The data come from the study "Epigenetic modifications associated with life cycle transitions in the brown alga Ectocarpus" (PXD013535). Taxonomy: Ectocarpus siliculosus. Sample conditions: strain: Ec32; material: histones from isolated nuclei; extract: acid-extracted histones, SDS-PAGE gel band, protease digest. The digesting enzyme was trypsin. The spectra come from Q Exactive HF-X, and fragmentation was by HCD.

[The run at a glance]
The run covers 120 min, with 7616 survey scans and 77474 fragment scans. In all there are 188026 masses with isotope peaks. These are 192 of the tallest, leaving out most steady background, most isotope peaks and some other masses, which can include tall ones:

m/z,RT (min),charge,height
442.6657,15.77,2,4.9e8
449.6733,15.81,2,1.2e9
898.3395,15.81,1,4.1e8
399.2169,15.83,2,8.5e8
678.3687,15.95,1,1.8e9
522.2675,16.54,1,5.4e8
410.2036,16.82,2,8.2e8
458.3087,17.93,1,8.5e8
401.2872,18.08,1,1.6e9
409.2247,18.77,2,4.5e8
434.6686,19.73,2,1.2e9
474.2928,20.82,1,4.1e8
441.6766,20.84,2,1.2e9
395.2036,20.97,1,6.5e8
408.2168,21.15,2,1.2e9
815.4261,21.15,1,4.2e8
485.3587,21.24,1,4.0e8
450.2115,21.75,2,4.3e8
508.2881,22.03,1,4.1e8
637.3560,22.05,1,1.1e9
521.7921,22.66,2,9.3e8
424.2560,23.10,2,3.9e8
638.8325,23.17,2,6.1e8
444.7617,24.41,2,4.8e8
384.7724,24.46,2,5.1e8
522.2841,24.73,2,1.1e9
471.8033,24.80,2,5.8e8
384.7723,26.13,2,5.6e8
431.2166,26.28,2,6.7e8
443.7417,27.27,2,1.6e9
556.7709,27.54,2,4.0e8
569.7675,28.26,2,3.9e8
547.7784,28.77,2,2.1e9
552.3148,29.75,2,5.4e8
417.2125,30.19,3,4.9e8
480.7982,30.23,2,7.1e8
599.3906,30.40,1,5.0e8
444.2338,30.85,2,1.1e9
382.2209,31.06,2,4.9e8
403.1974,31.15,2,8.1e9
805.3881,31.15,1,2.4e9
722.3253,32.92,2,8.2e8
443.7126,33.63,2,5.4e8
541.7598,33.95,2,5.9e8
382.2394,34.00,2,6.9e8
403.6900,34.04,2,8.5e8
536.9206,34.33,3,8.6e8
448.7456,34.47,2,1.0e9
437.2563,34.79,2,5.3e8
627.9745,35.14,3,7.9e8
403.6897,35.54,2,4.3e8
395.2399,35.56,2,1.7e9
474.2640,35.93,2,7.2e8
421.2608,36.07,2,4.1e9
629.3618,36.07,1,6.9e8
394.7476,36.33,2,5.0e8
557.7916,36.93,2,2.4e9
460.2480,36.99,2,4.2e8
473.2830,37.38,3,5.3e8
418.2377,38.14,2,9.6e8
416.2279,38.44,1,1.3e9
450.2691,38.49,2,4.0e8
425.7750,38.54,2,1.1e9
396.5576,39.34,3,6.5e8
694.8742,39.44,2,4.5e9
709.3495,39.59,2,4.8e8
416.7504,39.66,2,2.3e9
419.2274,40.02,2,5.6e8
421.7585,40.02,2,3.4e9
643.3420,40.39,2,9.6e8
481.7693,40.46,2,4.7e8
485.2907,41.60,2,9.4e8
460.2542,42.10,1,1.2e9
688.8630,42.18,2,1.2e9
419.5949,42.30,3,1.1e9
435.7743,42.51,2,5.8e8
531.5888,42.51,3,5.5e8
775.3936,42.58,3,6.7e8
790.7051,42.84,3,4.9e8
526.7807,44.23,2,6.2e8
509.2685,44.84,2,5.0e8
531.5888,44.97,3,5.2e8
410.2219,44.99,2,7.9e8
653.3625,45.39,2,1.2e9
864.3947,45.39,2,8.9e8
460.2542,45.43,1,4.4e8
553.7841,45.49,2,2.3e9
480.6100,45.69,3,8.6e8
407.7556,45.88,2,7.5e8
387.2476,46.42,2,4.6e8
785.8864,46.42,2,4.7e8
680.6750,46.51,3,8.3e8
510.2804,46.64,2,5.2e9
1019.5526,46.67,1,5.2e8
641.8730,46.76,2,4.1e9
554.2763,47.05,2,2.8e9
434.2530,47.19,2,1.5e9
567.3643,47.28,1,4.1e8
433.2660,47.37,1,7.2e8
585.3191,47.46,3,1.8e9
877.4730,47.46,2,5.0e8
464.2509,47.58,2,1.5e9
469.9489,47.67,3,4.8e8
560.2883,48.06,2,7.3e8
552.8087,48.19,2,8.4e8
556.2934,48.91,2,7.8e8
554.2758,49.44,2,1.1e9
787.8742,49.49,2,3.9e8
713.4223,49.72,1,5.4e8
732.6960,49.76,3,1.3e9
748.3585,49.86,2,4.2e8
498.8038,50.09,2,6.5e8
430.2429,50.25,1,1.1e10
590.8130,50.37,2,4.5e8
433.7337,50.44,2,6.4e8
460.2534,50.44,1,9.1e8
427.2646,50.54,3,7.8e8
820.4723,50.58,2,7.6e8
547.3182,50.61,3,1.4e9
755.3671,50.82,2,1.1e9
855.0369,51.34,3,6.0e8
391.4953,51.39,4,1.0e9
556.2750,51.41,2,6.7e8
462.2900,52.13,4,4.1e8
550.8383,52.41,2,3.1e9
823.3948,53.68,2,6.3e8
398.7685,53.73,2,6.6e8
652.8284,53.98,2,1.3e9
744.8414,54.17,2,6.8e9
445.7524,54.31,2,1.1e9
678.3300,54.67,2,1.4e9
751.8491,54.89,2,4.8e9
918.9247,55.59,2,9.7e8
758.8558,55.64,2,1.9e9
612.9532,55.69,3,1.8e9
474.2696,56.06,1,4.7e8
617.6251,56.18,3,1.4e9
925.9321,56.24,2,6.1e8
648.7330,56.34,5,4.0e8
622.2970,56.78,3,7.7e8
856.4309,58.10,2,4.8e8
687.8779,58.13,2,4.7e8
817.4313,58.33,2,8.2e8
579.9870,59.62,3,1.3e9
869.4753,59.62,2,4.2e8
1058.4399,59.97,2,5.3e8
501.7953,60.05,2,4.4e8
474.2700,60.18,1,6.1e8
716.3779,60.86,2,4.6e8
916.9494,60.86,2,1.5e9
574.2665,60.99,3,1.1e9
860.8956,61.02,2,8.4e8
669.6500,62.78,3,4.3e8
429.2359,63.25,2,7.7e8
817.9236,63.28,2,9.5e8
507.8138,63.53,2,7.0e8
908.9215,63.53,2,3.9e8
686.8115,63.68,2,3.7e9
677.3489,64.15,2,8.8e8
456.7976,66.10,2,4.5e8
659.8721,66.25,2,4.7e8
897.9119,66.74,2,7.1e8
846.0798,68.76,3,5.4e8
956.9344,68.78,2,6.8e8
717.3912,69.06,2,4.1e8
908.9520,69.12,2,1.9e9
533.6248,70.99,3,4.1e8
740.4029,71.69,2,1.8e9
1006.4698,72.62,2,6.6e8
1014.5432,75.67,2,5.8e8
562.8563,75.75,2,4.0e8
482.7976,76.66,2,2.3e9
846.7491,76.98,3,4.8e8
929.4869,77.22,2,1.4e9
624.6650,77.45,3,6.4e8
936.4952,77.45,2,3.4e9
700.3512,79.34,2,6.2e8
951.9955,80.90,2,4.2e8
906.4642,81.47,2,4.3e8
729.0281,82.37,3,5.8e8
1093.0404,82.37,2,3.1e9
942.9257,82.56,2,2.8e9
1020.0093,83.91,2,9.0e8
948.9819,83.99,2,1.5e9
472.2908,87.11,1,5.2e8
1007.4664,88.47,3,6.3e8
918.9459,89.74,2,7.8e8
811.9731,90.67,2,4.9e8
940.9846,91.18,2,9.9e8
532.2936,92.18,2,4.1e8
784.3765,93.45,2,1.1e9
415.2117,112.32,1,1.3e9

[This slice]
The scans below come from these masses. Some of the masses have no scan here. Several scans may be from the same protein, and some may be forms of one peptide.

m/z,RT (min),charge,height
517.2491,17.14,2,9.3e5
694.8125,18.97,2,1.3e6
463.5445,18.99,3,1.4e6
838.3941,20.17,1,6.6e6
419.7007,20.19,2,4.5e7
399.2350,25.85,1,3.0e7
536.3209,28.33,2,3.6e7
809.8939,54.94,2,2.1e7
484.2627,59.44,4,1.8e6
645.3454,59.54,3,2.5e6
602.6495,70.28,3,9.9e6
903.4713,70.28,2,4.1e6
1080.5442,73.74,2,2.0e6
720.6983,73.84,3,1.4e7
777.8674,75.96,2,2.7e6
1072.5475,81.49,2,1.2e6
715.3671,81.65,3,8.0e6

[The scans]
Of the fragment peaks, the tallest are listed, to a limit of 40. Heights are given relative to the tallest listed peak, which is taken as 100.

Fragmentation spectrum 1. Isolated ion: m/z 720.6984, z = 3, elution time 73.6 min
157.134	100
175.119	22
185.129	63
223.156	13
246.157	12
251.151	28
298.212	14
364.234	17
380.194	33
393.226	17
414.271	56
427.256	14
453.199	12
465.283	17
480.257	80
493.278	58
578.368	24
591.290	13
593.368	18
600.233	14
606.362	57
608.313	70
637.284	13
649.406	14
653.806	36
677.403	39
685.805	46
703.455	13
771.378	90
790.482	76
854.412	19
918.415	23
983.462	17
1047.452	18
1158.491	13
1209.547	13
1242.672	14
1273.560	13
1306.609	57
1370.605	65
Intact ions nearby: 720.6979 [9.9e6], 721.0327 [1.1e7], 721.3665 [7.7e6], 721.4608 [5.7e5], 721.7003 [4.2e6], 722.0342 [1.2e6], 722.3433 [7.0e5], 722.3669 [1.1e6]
Proposed peptides:
* ALLELHLPPEEM[Oxidation]YQSFAR - firm, 99%
What each peak is:
157.134	100	a2
175.119	22	y1
185.129	63	b2
223.156	13	int LH-CO
246.157	12	y2
251.151	28	int LH
298.212	14	b3
364.234	17	int LHL
380.194	33	int ELH
393.226	17	y3
414.271	56	unassigned
427.256	14	b4
453.199	12	int PPEE
465.283	17	unassigned
480.257	80	y4
493.278	58	int LELH
578.368	24	unassigned
591.290	13	y5-NH3
593.368	18	unassigned
600.233	14	int PPEEM[Oxidation]
606.362	57	unassigned
608.313	70	y5
637.284	13	y10++
649.406	14	a6
653.806	36	y11-CH4SO++
677.403	39	b6
685.805	46	y11++
703.455	13	unassigned
771.378	90	y6
790.482	76	b7
854.412	19	y7-CH4SO
918.415	23	y7
983.462	17	y8-CH4SO
1047.452	18	y8
1158.491	13	y9-H2O
1209.547	13	y10-CH4SO
1242.672	14	b11
1273.560	13	y10
1306.609	57	y11-CH4SO
1370.605	65	y11

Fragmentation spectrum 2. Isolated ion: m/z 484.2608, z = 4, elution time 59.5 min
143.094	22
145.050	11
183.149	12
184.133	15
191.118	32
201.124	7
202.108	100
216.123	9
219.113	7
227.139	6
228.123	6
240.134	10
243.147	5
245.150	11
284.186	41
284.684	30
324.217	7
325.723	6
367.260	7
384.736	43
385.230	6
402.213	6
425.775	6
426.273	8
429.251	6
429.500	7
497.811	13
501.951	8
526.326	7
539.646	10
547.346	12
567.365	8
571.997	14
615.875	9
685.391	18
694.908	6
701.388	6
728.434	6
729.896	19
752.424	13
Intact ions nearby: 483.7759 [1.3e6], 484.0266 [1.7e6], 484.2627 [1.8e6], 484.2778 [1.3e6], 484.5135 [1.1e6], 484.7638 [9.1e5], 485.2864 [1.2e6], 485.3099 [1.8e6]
Proposed peptides:
* GTVAFGSGLHQWGFTLKK - tentative, 60%
What each peak is:
143.094	22	unassigned
145.050	11	unassigned
183.149	12	unassigned
184.133	15	unassigned
191.118	32	unassigned
201.124	7	unassigned
202.108	100	unassigned
216.123	9	unassigned
219.113	7	unassigned
227.139	6	unassigned
228.123	6	unassigned
240.134	10	b3-H2O
243.147	5	unassigned
245.150	11	unassigned
284.186	41	unassigned
284.684	30	unassigned
324.217	7	unassigned
325.723	6	unassigned
367.260	7	unassigned
384.736	43	unassigned
385.230	6	unassigned
402.213	6	unassigned
425.775	6	unassigned
426.273	8	unassigned
429.251	6	unassigned
429.500	7	unassigned
497.811	13	unassigned
501.951	8	unassigned
526.326	7	unassigned
539.646	10	unassigned
547.346	12	unassigned
567.365	8	unassigned
571.997	14	unassigned
615.875	9	unassigned
685.391	18	unassigned
694.908	6	unassigned
701.388	6	y12++
728.434	6	unassigned
729.896	19	y13++
752.424	13	unassigned

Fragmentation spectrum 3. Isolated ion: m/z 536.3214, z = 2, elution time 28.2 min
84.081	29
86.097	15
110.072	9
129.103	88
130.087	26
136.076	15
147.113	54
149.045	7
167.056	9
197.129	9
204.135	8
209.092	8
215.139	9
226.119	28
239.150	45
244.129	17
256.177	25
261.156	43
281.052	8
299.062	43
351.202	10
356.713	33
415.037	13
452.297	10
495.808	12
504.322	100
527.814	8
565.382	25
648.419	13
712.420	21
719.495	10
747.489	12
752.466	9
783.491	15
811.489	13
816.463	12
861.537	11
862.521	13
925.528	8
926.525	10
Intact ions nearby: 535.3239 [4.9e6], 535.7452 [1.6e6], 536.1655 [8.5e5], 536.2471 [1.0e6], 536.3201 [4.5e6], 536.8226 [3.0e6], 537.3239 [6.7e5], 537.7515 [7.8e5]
Proposed peptides:
* VRPVLM[Oxidation]VNK - firm, 99%
What each peak is:
84.081	29	imm K-NH3
86.097	15	imm L/I
110.072	9	unassigned
129.103	88	y1-H2O
130.087	26	y1-NH3
136.076	15	unassigned
147.113	54	y1
149.045	7	unassigned
167.056	9	unassigned
197.129	9	int PV
204.135	8	unassigned
209.092	8	unassigned
215.139	9	unassigned
226.119	28	unassigned
239.150	45	b2-NH3
244.129	17	y2-NH3
256.177	25	b2
261.156	43	y2
281.052	8	unassigned
299.062	43	unassigned
351.202	10	unassigned
356.713	33	b6++
415.037	13	unassigned
452.297	10	b4
495.808	12	unassigned
504.322	100	p-CH4SO++
527.814	8	unassigned
565.382	25	b5
648.419	13	b6-CH4SO
712.420	21	b6
719.495	10	unassigned
747.489	12	b7-CH4SO
752.466	9	y7-CH4SO
783.491	15	a7
811.489	13	b7
816.463	12	y7
861.537	11	unassigned
862.521	13	unassigned
925.528	8	b8
926.525	10	unassigned

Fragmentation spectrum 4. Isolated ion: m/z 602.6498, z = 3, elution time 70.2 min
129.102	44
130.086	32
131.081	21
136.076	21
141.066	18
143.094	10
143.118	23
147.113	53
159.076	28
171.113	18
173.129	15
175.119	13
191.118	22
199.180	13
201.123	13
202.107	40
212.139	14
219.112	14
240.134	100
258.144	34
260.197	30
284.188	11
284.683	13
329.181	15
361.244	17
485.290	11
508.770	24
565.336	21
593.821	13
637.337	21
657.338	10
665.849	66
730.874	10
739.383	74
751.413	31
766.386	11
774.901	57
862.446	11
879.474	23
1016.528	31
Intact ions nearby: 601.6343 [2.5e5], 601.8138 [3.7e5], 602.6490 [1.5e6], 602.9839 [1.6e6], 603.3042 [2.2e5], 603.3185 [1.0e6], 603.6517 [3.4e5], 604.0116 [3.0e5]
Proposed peptides:
* GTVAFGSGLHQWGFTLK - firm, 99%
What each peak is:
129.102	44	y1-H2O
130.086	32	y1-NH3
131.081	21	a2
136.076	21	unassigned
141.066	18	b2-H2O
143.094	10	unassigned
143.118	23	int VA-CO
147.113	53	y1
159.076	28	b2
171.113	18	int VA
173.129	15	int TV-CO
175.119	13	unassigned
191.118	22	int AF-CO
199.180	13	unassigned
201.123	13	int TV
202.107	40	unassigned
212.139	14	unassigned
219.112	14	int AF
240.134	100	b3-H2O
258.144	34	b3
260.197	30	y2
284.188	11	unassigned
284.683	13	unassigned
329.181	15	b4
361.244	17	y3
485.290	11	unassigned
508.770	24	y8++
565.336	21	y5
593.821	13	y10++
637.337	21	y11++
657.338	10	y12-NH3++
665.849	66	y12++
730.874	10	y13-NH3++
739.383	74	y13++
751.413	31	y6
766.386	11	y14-NH3++
774.901	57	y14++
862.446	11	y7-NH3
879.474	23	y7
1016.528	31	y8

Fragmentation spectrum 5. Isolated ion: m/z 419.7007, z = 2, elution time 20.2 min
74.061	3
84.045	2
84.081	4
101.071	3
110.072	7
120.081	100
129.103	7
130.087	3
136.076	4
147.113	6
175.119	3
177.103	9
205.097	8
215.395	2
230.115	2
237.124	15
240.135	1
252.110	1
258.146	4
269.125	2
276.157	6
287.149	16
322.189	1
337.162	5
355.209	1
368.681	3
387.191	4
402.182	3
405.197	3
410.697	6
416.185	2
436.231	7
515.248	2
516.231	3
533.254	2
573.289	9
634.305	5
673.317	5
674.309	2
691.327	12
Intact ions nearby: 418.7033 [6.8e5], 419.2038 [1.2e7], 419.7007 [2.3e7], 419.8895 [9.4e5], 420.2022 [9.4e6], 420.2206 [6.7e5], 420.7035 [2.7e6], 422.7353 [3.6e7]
Proposed peptides:
* FGTQEEK - firm, 99%
What each peak is:
74.061	3	imm T
84.045	2	imm E-H2O
84.081	4	imm K-NH3
101.071	3	imm Q
110.072	7	unassigned
120.081	100	imm F
129.103	7	y1-H2O
130.087	3	y1-NH3
136.076	4	unassigned
147.113	6	y1
175.119	3	unassigned
177.103	9	a2
205.097	8	b2
215.395	2	unassigned
230.115	2	int TQ
237.124	15	unassigned
240.135	1	unassigned
252.110	1	unassigned
258.146	4	y2-H2O
269.125	2	unassigned
276.157	6	y2
287.149	16	unassigned
322.189	1	unassigned
337.162	5	y6-H2O++
355.209	1	unassigned
368.681	3	unassigned
387.191	4	y3-H2O
402.182	3	unassigned
405.197	3	y3
410.697	6	p-H2O++
416.185	2	unassigned
436.231	7	unassigned
515.248	2	y4-H2O
516.231	3	y4-NH3
533.254	2	y4
573.289	9	unassigned
634.305	5	y5
673.317	5	y6-H2O
674.309	2	unassigned
691.327	12	y6

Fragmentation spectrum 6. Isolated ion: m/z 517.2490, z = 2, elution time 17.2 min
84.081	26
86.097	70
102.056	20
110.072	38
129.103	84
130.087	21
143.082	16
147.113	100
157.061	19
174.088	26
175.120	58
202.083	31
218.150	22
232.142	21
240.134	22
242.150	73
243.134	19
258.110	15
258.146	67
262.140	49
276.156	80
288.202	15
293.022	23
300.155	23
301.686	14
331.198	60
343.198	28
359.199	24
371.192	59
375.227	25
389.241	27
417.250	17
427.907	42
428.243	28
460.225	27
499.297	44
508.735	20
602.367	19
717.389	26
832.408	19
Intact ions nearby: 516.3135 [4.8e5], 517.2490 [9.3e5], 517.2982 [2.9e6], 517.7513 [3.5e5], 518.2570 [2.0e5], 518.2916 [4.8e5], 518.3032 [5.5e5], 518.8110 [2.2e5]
Proposed peptides:
* NSDN[Deamidated]GKLER - firm, 99%
What each peak is:
84.081	26	imm K-NH3
86.097	70	imm L/I
102.056	20	imm E
110.072	38	unassigned
129.103	84	unassigned
130.087	21	unassigned
143.082	16	unassigned
147.113	100	unassigned
157.061	19	unassigned
174.088	26	a2
175.120	58	y1
202.083	31	b2
218.150	22	unassigned
232.142	21	unassigned
240.134	22	unassigned
242.150	73	unassigned
243.134	19	unassigned
258.110	15	unassigned
258.146	67	unassigned
262.140	49	unassigned
276.156	80	unassigned
288.202	15	unassigned
293.022	23	unassigned
300.155	23	unassigned
301.686	14	y5++
331.198	60	unassigned
343.198	28	unassigned
359.199	24	y6++
371.192	59	unassigned
375.227	25	unassigned
389.241	27	unassigned
417.250	17	y3
427.907	42	unassigned
428.243	28	unassigned
460.225	27	y8++
499.297	44	unassigned
508.735	20	p-NH3++
602.367	19	y5
717.389	26	y6
832.408	19	y7

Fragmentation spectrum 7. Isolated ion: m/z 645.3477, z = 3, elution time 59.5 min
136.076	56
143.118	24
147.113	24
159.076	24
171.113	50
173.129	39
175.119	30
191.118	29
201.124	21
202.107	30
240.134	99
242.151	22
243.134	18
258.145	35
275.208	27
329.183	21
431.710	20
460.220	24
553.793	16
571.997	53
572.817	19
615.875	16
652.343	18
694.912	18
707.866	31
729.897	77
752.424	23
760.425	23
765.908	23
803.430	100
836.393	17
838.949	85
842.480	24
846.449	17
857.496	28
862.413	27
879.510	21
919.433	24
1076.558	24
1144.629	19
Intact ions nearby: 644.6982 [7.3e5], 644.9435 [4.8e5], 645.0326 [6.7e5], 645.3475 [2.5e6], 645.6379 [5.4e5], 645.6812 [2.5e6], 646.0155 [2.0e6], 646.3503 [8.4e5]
Relative to scan 4, the neutral mass is about 128.09 Da heavier. The peaks in common include scan 4's b2, b3, b4 and y1. Shifted by that mass, divided by the ion's charge: that scan's y6 to 879.510 (y7 here), y8 to 1144.629 (y9 here), y8++ to 572.817 (y9++ here), y12++ to 729.897 (y13++ here), y13++ to 803.430 (y14++ here).
Proposed peptides:
* GTVAFGSGLHQWGFTLKK - good, 90%
What each peak is:
136.076	56	unassigned
143.118	24	int VA-CO
147.113	24	y1
159.076	24	b2
171.113	50	int VA
173.129	39	int TV-CO
175.119	30	unassigned
191.118	29	unassigned
201.124	21	int TV
202.107	30	unassigned
240.134	99	b3-H2O
242.151	22	unassigned
243.134	18	unassigned
258.145	35	b3
275.208	27	y2
329.183	21	b4
431.710	20	unassigned
460.220	24	unassigned
553.793	16	unassigned
571.997	53	unassigned
572.817	19	y9++
615.875	16	unassigned
652.343	18	unassigned
694.912	18	unassigned
707.866	31	unassigned
729.897	77	y13++
752.424	23	unassigned
760.425	23	unassigned
765.908	23	unassigned
803.430	100	y14++
836.393	17	unassigned
838.949	85	y15++
842.480	24	unassigned
846.449	17	unassigned
857.496	28	unassigned
862.413	27	unassigned
879.510	21	y7
919.433	24	unassigned
1076.558	24	unassigned
1144.629	19	y9

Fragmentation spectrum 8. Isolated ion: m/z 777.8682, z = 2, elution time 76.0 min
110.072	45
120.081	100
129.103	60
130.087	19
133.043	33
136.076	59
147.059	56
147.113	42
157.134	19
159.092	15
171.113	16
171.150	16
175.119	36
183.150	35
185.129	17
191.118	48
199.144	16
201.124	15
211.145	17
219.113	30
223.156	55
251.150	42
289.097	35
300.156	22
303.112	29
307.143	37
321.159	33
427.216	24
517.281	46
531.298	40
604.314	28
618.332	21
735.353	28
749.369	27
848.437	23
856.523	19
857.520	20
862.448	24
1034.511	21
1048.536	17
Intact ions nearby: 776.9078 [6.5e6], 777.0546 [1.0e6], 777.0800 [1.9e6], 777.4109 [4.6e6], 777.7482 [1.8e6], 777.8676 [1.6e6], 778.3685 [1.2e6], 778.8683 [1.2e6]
Proposed peptides:
* AFC[Propionamide]QWIMSPIC[Carbamidomethyl]K - fair, 70%
What each peak is:
110.072	45	unassigned
120.081	100	imm F
129.103	60	y1-H2O
130.087	19	y1-NH3
133.043	33	imm C(cam)
136.076	59	unassigned
147.059	56	unassigned
147.113	42	y1
157.134	19	unassigned
159.092	15	imm W
171.113	16	unassigned
171.150	16	unassigned
175.119	36	unassigned
183.150	35	unassigned
185.129	17	unassigned
191.118	48	a2
199.144	16	unassigned
201.124	15	unassigned
211.145	17	unassigned
219.113	30	b2
223.156	55	unassigned
251.150	42	unassigned
289.097	35	unassigned
300.156	22	unassigned
303.112	29	unassigned
307.143	37	y2
321.159	33	unassigned
427.216	24	unassigned
517.281	46	y4
531.298	40	unassigned
604.314	28	y5
618.332	21	unassigned
735.353	28	y6
749.369	27	unassigned
848.437	23	y7
856.523	19	unassigned
857.520	20	unassigned
862.448	24	unassigned
1034.511	21	y8
1048.536	17	unassigned

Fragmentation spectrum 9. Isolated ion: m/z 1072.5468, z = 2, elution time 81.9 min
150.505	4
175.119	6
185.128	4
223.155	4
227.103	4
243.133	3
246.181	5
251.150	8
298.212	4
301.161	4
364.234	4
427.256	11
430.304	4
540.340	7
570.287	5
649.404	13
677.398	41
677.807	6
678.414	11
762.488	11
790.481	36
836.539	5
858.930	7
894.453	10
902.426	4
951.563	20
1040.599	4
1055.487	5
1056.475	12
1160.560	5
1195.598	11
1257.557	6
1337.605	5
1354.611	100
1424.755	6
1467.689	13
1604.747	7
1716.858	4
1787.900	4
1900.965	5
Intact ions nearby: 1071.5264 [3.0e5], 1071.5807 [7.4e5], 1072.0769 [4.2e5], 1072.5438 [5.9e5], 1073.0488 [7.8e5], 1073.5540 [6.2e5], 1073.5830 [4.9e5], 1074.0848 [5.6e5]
Compared with scan 1, the neutral mass is about 15.99 Da lighter. Shared peaks include scan 1's b2, b3, b4, b6, b7 and y1. Shifted by that mass, divided by the ion's charge: that scan's y7 to 902.426, y10 to 1257.557, y11 to 1354.611, y11++ to 677.807.
Proposed peptides:
* ALLELHLPPEEMYQSFAR - firm, 99%
What each peak is:
150.505	4	unassigned
175.119	6	y1
185.128	4	b2
223.155	4	int LH-CO
227.103	4	int PE
243.133	3	int LE
246.181	5	unassigned
251.150	8	int LH
298.212	4	b3
301.161	4	unassigned
364.234	4	int LHL
427.256	11	b4
430.304	4	unassigned
540.340	7	b5
570.287	5	unassigned
649.404	13	a6
677.398	41	b6
677.807	6	y11++
678.414	11	unassigned
762.488	11	a7
790.481	36	b7
836.539	5	unassigned
858.930	7	unassigned
894.453	10	unassigned
902.426	4	y7
951.563	20	unassigned
1040.599	4	unassigned
1055.487	5	unassigned
1056.475	12	unassigned
1160.560	5	unassigned
1195.598	11	unassigned
1257.557	6	y10
1337.605	5	unassigned
1354.611	100	y11
1424.755	6	unassigned
1467.689	13	y12
1604.747	7	y13
1716.858	4	unassigned
1787.900	4	unassigned
1900.965	5	unassigned

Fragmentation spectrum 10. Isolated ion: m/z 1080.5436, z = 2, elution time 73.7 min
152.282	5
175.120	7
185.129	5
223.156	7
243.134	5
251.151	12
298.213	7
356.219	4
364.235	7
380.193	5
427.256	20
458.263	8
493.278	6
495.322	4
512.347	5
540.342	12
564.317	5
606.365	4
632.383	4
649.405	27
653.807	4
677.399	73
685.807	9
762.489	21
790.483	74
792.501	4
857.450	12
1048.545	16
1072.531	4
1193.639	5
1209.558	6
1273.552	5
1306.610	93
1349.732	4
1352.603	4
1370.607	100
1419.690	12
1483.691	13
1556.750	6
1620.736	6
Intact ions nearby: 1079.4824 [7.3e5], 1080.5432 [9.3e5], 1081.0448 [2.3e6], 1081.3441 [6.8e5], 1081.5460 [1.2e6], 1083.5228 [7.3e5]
Same neutral mass as scan 1, at another charge and at about the same time. The peaks in common include scan 1's b3, b4, b6, b7, y1, y10, y11 and y11++.
Proposed peptides:
* ALLELHLPPEEM[Oxidation]YQSFAR - good, 90%
What each peak is:
152.282	5	unassigned
175.120	7	y1
185.129	5	b2
223.156	7	int LH-CO
243.134	5	int LE
251.151	12	int LH
298.213	7	b3
356.219	4	int LLE
364.235	7	int LHL
380.193	5	int ELH
427.256	20	b4
458.263	8	unassigned
493.278	6	int LELH
495.322	4	unassigned
512.347	5	a5
540.342	12	b5
564.317	5	unassigned
606.365	4	unassigned
632.383	4	unassigned
649.405	27	a6
653.807	4	y11-CH4SO++
677.399	73	b6
685.807	9	y11++
762.489	21	a7
790.483	74	b7
792.501	4	unassigned
857.450	12	unassigned
1048.545	16	p-CH4SO++
1072.531	4	unassigned
1193.639	5	unassigned
1209.558	6	y10-CH4SO
1273.552	5	y10
1306.610	93	y11-CH4SO
1349.732	4	unassigned
1352.603	4	y11-H2O
1370.607	100	y11
1419.690	12	y12-CH4SO
1483.691	13	y12
1556.750	6	y13-CH4SO
1620.736	6	y13

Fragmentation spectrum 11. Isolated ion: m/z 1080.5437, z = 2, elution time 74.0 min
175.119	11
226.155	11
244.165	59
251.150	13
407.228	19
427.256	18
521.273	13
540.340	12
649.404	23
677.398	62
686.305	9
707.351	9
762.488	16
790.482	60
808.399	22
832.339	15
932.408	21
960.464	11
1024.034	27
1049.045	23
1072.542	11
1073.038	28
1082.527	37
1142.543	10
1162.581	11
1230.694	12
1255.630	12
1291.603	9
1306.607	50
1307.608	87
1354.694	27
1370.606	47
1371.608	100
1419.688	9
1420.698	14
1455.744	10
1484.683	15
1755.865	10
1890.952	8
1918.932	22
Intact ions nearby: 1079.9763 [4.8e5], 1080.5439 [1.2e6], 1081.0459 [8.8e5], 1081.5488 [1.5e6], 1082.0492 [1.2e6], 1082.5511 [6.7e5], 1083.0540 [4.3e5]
The same precursor as scan 10 and at about the same time. Shared peaks include scan 10's b4, b5, b6, b7, y1 and y11.
Proposed peptides:
* ALLELHLPPEEM[Oxidation]YQSFAR - good, 90%
What each peak is:
175.119	11	y1
226.155	11	unassigned
244.165	59	unassigned
251.150	13	unassigned
407.228	19	unassigned
427.256	18	b4
521.273	13	unassigned
540.340	12	b5
649.404	23	a6
677.398	62	b6
686.305	9	unassigned
707.351	9	unassigned
762.488	16	a7
790.482	60	b7
808.399	22	unassigned
832.339	15	unassigned
932.408	21	unassigned
960.464	11	unassigned
1024.034	27	unassigned
1049.045	23	unassigned
1072.542	11	unassigned
1073.038	28	unassigned
1082.527	37	unassigned
1142.543	10	unassigned
1162.581	11	unassigned
1230.694	12	unassigned
1255.630	12	unassigned
1291.603	9	unassigned
1306.607	50	y11-CH4SO
1307.608	87	unassigned
1354.694	27	unassigned
1370.606	47	y11
1371.608	100	unassigned
1419.688	9	y12-CH4SO
1420.698	14	y12-CH4SO isotope
1455.744	10	unassigned
1484.683	15	unassigned
1755.865	10	unassigned
1890.952	8	unassigned
1918.932	22	unassigned

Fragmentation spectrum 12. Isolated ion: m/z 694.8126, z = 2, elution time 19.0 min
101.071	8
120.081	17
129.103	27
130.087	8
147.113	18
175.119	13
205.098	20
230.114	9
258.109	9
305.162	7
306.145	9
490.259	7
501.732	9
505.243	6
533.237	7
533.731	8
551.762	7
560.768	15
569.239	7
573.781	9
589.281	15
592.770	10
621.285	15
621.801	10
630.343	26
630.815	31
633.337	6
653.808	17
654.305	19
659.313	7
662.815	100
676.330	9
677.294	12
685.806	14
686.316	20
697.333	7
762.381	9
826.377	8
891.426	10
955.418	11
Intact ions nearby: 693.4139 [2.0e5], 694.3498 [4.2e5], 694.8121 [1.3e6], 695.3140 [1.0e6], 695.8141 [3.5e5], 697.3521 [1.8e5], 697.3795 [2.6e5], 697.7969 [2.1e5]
Against scan 5, this peptide measures about 550.22 Da heavier. The peaks in common include scan 5's b2 and y1. Shifted by that mass: that scan's y2 to 826.377 (y6 here), y3 to 955.418 (y7 here).
Proposed peptides:
* FGTQEEKM[Oxidation]M[Oxidation]QK - firm, 99%
What each peak is:
101.071	8	imm Q
120.081	17	imm F
129.103	27	y1-H2O
130.087	8	y1-NH3
147.113	18	y1
175.119	13	unassigned
205.098	20	b2
230.114	9	unassigned
258.109	9	unassigned
305.162	7	unassigned
306.145	9	b3
490.259	7	unassigned
501.732	9	unassigned
505.243	6	y4-CH4SO
533.237	7	y8-H2O++
533.731	8	y8-NH3++
551.762	7	unassigned
560.768	15	y9-CH4SO++
569.239	7	y4
573.781	9	unassigned
589.281	15	y10-CH4SO++
592.770	10	y9++
621.285	15	y10++
621.801	10	unassigned
630.343	26	unassigned
630.815	31	unassigned
633.337	6	y5-CH4SO
653.808	17	unassigned
654.305	19	unassigned
659.313	7	unassigned
662.815	100	p-CH4SO++
676.330	9	unassigned
677.294	12	unassigned
685.806	14	p-H2O++
686.316	20	unassigned
697.333	7	y5
762.381	9	y6-CH4SO
826.377	8	y6
891.426	10	y7-CH4SO
955.418	11	y7

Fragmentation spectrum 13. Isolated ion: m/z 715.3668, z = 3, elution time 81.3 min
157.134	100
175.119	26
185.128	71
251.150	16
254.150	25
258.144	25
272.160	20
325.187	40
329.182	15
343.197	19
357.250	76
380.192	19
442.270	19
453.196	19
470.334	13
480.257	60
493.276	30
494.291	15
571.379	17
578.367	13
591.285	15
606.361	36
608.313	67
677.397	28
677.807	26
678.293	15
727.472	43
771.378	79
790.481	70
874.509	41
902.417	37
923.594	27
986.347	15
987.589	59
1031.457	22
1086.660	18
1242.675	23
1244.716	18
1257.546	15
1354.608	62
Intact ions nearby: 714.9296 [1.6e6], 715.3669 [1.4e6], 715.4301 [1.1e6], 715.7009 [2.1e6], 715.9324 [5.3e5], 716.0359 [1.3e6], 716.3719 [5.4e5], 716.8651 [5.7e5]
The same neutral mass as scan 9, at another charge. Recurring here: that scan's b2, b6, b7, y1, y7, y10, y11 and y11++.
Proposed peptides:
* ALLELHLPPEEMYQSFAR - firm, 99%
What each peak is:
157.134	100	a2
175.119	26	y1
185.128	71	b2
251.150	16	int LH
254.150	25	unassigned
258.144	25	unassigned
272.160	20	unassigned
325.187	40	unassigned
329.182	15	unassigned
343.197	19	unassigned
357.250	76	unassigned
380.192	19	int ELH
442.270	19	unassigned
453.196	19	int PPEE
470.334	13	unassigned
480.257	60	y4
493.276	30	int LELH
494.291	15	unassigned
571.379	17	unassigned
578.367	13	unassigned
591.285	15	y5-NH3
606.361	36	unassigned
608.313	67	y5
677.397	28	b6
677.807	26	y11++
678.293	15	unassigned
727.472	43	unassigned
771.378	79	y6
790.481	70	b7
874.509	41	unassigned
902.417	37	y7
923.594	27	unassigned
986.347	15	unassigned
987.589	59	unassigned
1031.457	22	y8
1086.660	18	unassigned
1242.675	23	b11
1244.716	18	unassigned
1257.546	15	y10
1354.608	62	y11
Probably mixed in: ALSAVLM[Oxidation]GVTLPLK (2+, m/z 714.93): 272.160 -> b3, 343.197 -> b4, 357.250 -> y3, 470.334 -> y4, 571.379 -> y5, 727.472 -> y7, 874.509 -> y8, 987.589 -> y9, 1086.660 -> y10

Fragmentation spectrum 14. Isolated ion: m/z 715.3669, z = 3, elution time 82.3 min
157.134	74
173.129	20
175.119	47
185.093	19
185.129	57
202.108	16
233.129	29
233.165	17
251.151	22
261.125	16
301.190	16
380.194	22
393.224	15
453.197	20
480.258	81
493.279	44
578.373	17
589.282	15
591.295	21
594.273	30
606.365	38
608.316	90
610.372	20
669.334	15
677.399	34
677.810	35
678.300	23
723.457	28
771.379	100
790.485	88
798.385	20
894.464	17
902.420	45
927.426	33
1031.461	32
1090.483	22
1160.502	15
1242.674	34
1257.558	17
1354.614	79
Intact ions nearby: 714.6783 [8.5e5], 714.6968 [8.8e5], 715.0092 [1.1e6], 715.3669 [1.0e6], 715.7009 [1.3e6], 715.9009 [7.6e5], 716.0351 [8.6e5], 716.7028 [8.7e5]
The same neutral mass as scan 9, at another charge and at about the same time. Recurring here: scan 9's b2, b6, b7, y1, y7, y10, y11 and y11++.
Proposed peptides:
* ALLELHLPPEEMYQSFAR - firm, 99%
What each peak is:
157.134	74	a2
173.129	20	unassigned
175.119	47	y1
185.093	19	unassigned
185.129	57	b2
202.108	16	unassigned
233.129	29	unassigned
233.165	17	unassigned
251.151	22	int LH
261.125	16	unassigned
301.190	16	unassigned
380.194	22	int ELH
393.224	15	y3
453.197	20	int PPEE
480.258	81	y4
493.279	44	int LELH
578.373	17	unassigned
589.282	15	unassigned
591.295	21	y5-NH3
594.273	30	unassigned
606.365	38	unassigned
608.316	90	y5
610.372	20	unassigned
669.334	15	unassigned
677.399	34	b6
677.810	35	y11++
678.300	23	unassigned
723.457	28	unassigned
771.379	100	y6
790.485	88	b7
798.385	20	unassigned
894.464	17	unassigned
902.420	45	y7
927.426	33	unassigned
1031.461	32	y8
1090.483	22	unassigned
1160.502	15	y9
1242.674	34	b11
1257.558	17	y10
1354.614	79	y11

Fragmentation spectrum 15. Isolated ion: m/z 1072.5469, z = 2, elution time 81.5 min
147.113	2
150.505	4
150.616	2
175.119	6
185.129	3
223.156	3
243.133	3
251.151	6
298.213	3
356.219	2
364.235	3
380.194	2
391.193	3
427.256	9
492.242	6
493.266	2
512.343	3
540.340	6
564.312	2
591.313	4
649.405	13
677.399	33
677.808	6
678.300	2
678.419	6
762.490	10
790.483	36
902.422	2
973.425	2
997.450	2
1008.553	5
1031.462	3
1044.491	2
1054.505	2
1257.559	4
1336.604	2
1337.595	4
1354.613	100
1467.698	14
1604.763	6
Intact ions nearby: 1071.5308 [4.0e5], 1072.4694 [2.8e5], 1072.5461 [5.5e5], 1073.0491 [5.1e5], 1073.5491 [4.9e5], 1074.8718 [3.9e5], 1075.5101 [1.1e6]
The same precursor as scan 9 and at about the same time. Shared peaks include scan 9's b7, y1, y7, y10, y11, y11++, y12 and y13.
Proposed peptides:
* ALLELHLPPEEMYQSFAR - firm, 99%
What each peak is:
147.113	2	unassigned
150.505	4	unassigned
150.616	2	unassigned
175.119	6	y1
185.129	3	b2
223.156	3	int LH-CO
243.133	3	int LE
251.151	6	int LH
298.213	3	b3
356.219	2	int LLE
364.235	3	int LHL
380.194	2	int ELH
391.193	3	unassigned
427.256	9	b4
492.242	6	unassigned
493.266	2	unassigned
512.343	3	a5
540.340	6	b5
564.312	2	unassigned
591.313	4	unassigned
649.405	13	a6
677.399	33	b6
677.808	6	y11++
678.300	2	unassigned
678.419	6	unassigned
762.490	10	a7
790.483	36	b7
902.422	2	y7
973.425	2	unassigned
997.450	2	unassigned
1008.553	5	unassigned
1031.462	3	y8
1044.491	2	unassigned
1054.505	2	unassigned
1257.559	4	y10
1336.604	2	y11-H2O
1337.595	4	y11-NH3
1354.613	100	y11
1467.698	14	y12
1604.763	6	y13

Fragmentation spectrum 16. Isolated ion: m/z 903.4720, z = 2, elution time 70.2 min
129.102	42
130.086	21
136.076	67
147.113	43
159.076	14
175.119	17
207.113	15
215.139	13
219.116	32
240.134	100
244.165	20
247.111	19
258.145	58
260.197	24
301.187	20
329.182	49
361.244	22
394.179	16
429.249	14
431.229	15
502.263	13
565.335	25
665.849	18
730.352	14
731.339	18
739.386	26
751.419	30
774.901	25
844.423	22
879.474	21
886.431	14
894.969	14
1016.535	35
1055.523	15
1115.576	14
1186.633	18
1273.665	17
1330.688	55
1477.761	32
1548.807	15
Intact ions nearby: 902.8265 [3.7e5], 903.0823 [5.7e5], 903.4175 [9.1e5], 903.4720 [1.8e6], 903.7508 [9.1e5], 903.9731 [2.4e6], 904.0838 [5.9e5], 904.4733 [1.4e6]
The same neutral mass as scan 4, in a different charge state and at about the same time. Shared peaks include scan 4's y3, y5, y6, y7, y8, y12++, y13++ and y14++.
Proposed peptides:
* GTVAFGSGLHQWGFTLK - firm, 99%
What each peak is:
129.102	42	y1-H2O
130.086	21	y1-NH3
136.076	67	unassigned
147.113	43	y1
159.076	14	b2
175.119	17	unassigned
207.113	15	unassigned
215.139	13	int TL
219.116	32	unassigned
240.134	100	b3-H2O
244.165	20	unassigned
247.111	19	unassigned
258.145	58	b3
260.197	24	y2
301.187	20	a4
329.182	49	b4
361.244	22	y3
394.179	16	unassigned
429.249	14	unassigned
431.229	15	unassigned
502.263	13	unassigned
565.335	25	y5
665.849	18	y12++
730.352	14	unassigned
731.339	18	unassigned
739.386	26	y13++
751.419	30	y6
774.901	25	y14++
844.423	22	unassigned
879.474	21	y7
886.431	14	unassigned
894.969	14	unassigned
1016.535	35	y8
1055.523	15	b11
1115.576	14	unassigned
1186.633	18	y10
1273.665	17	y11
1330.688	55	y12
1477.761	32	y13
1548.807	15	y14

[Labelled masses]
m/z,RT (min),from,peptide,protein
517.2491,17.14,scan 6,NSDN[Deamidated]GKLER,EF2
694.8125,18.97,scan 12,FGTQEEKM[Oxidation]M[Oxidation]QK,EF2
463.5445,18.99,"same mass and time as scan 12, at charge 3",FGTQEEKM[Oxidation]M[Oxidation]QK,EF2
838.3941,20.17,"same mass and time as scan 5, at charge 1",FGTQEEK,EF2
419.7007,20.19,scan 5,FGTQEEK,EF2
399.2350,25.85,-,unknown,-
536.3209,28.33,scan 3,VRPVLM[Oxidation]VNK,EF2
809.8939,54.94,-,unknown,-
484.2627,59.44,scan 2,GTVAFGSGLHQWGFTLKK (uncertain),"EF2, if the peptide is right"
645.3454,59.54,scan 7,GTVAFGSGLHQWGFTLKK,EF2
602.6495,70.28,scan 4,GTVAFGSGLHQWGFTLK,EF2
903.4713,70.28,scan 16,GTVAFGSGLHQWGFTLK,EF2
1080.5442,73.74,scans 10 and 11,ALLELHLPPEEM[Oxidation]YQSFAR,EF2
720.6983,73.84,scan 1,ALLELHLPPEEM[Oxidation]YQSFAR,EF2
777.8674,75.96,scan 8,AFC[Propionamide]QWIMSPIC[Carbamidomethyl]K (uncertain),"EF2, if the peptide is right"
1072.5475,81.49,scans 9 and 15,ALLELHLPPEEMYQSFAR,EF2
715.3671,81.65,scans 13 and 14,ALLELHLPPEEMYQSFAR,EF2

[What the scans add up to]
- Scans 1, 3, 4, 5, 6, 7, 9, 10, 11, 12, 13, 14, 15 and 16: 7 peptides of EF2, translation elongation factor 2 (EF2, D7FZQ6). These scans cover residues 191-199, 203-220, 247-264, 273-283 and 300-308 of its 881 residues. Scans 2 and 8 may belong here too.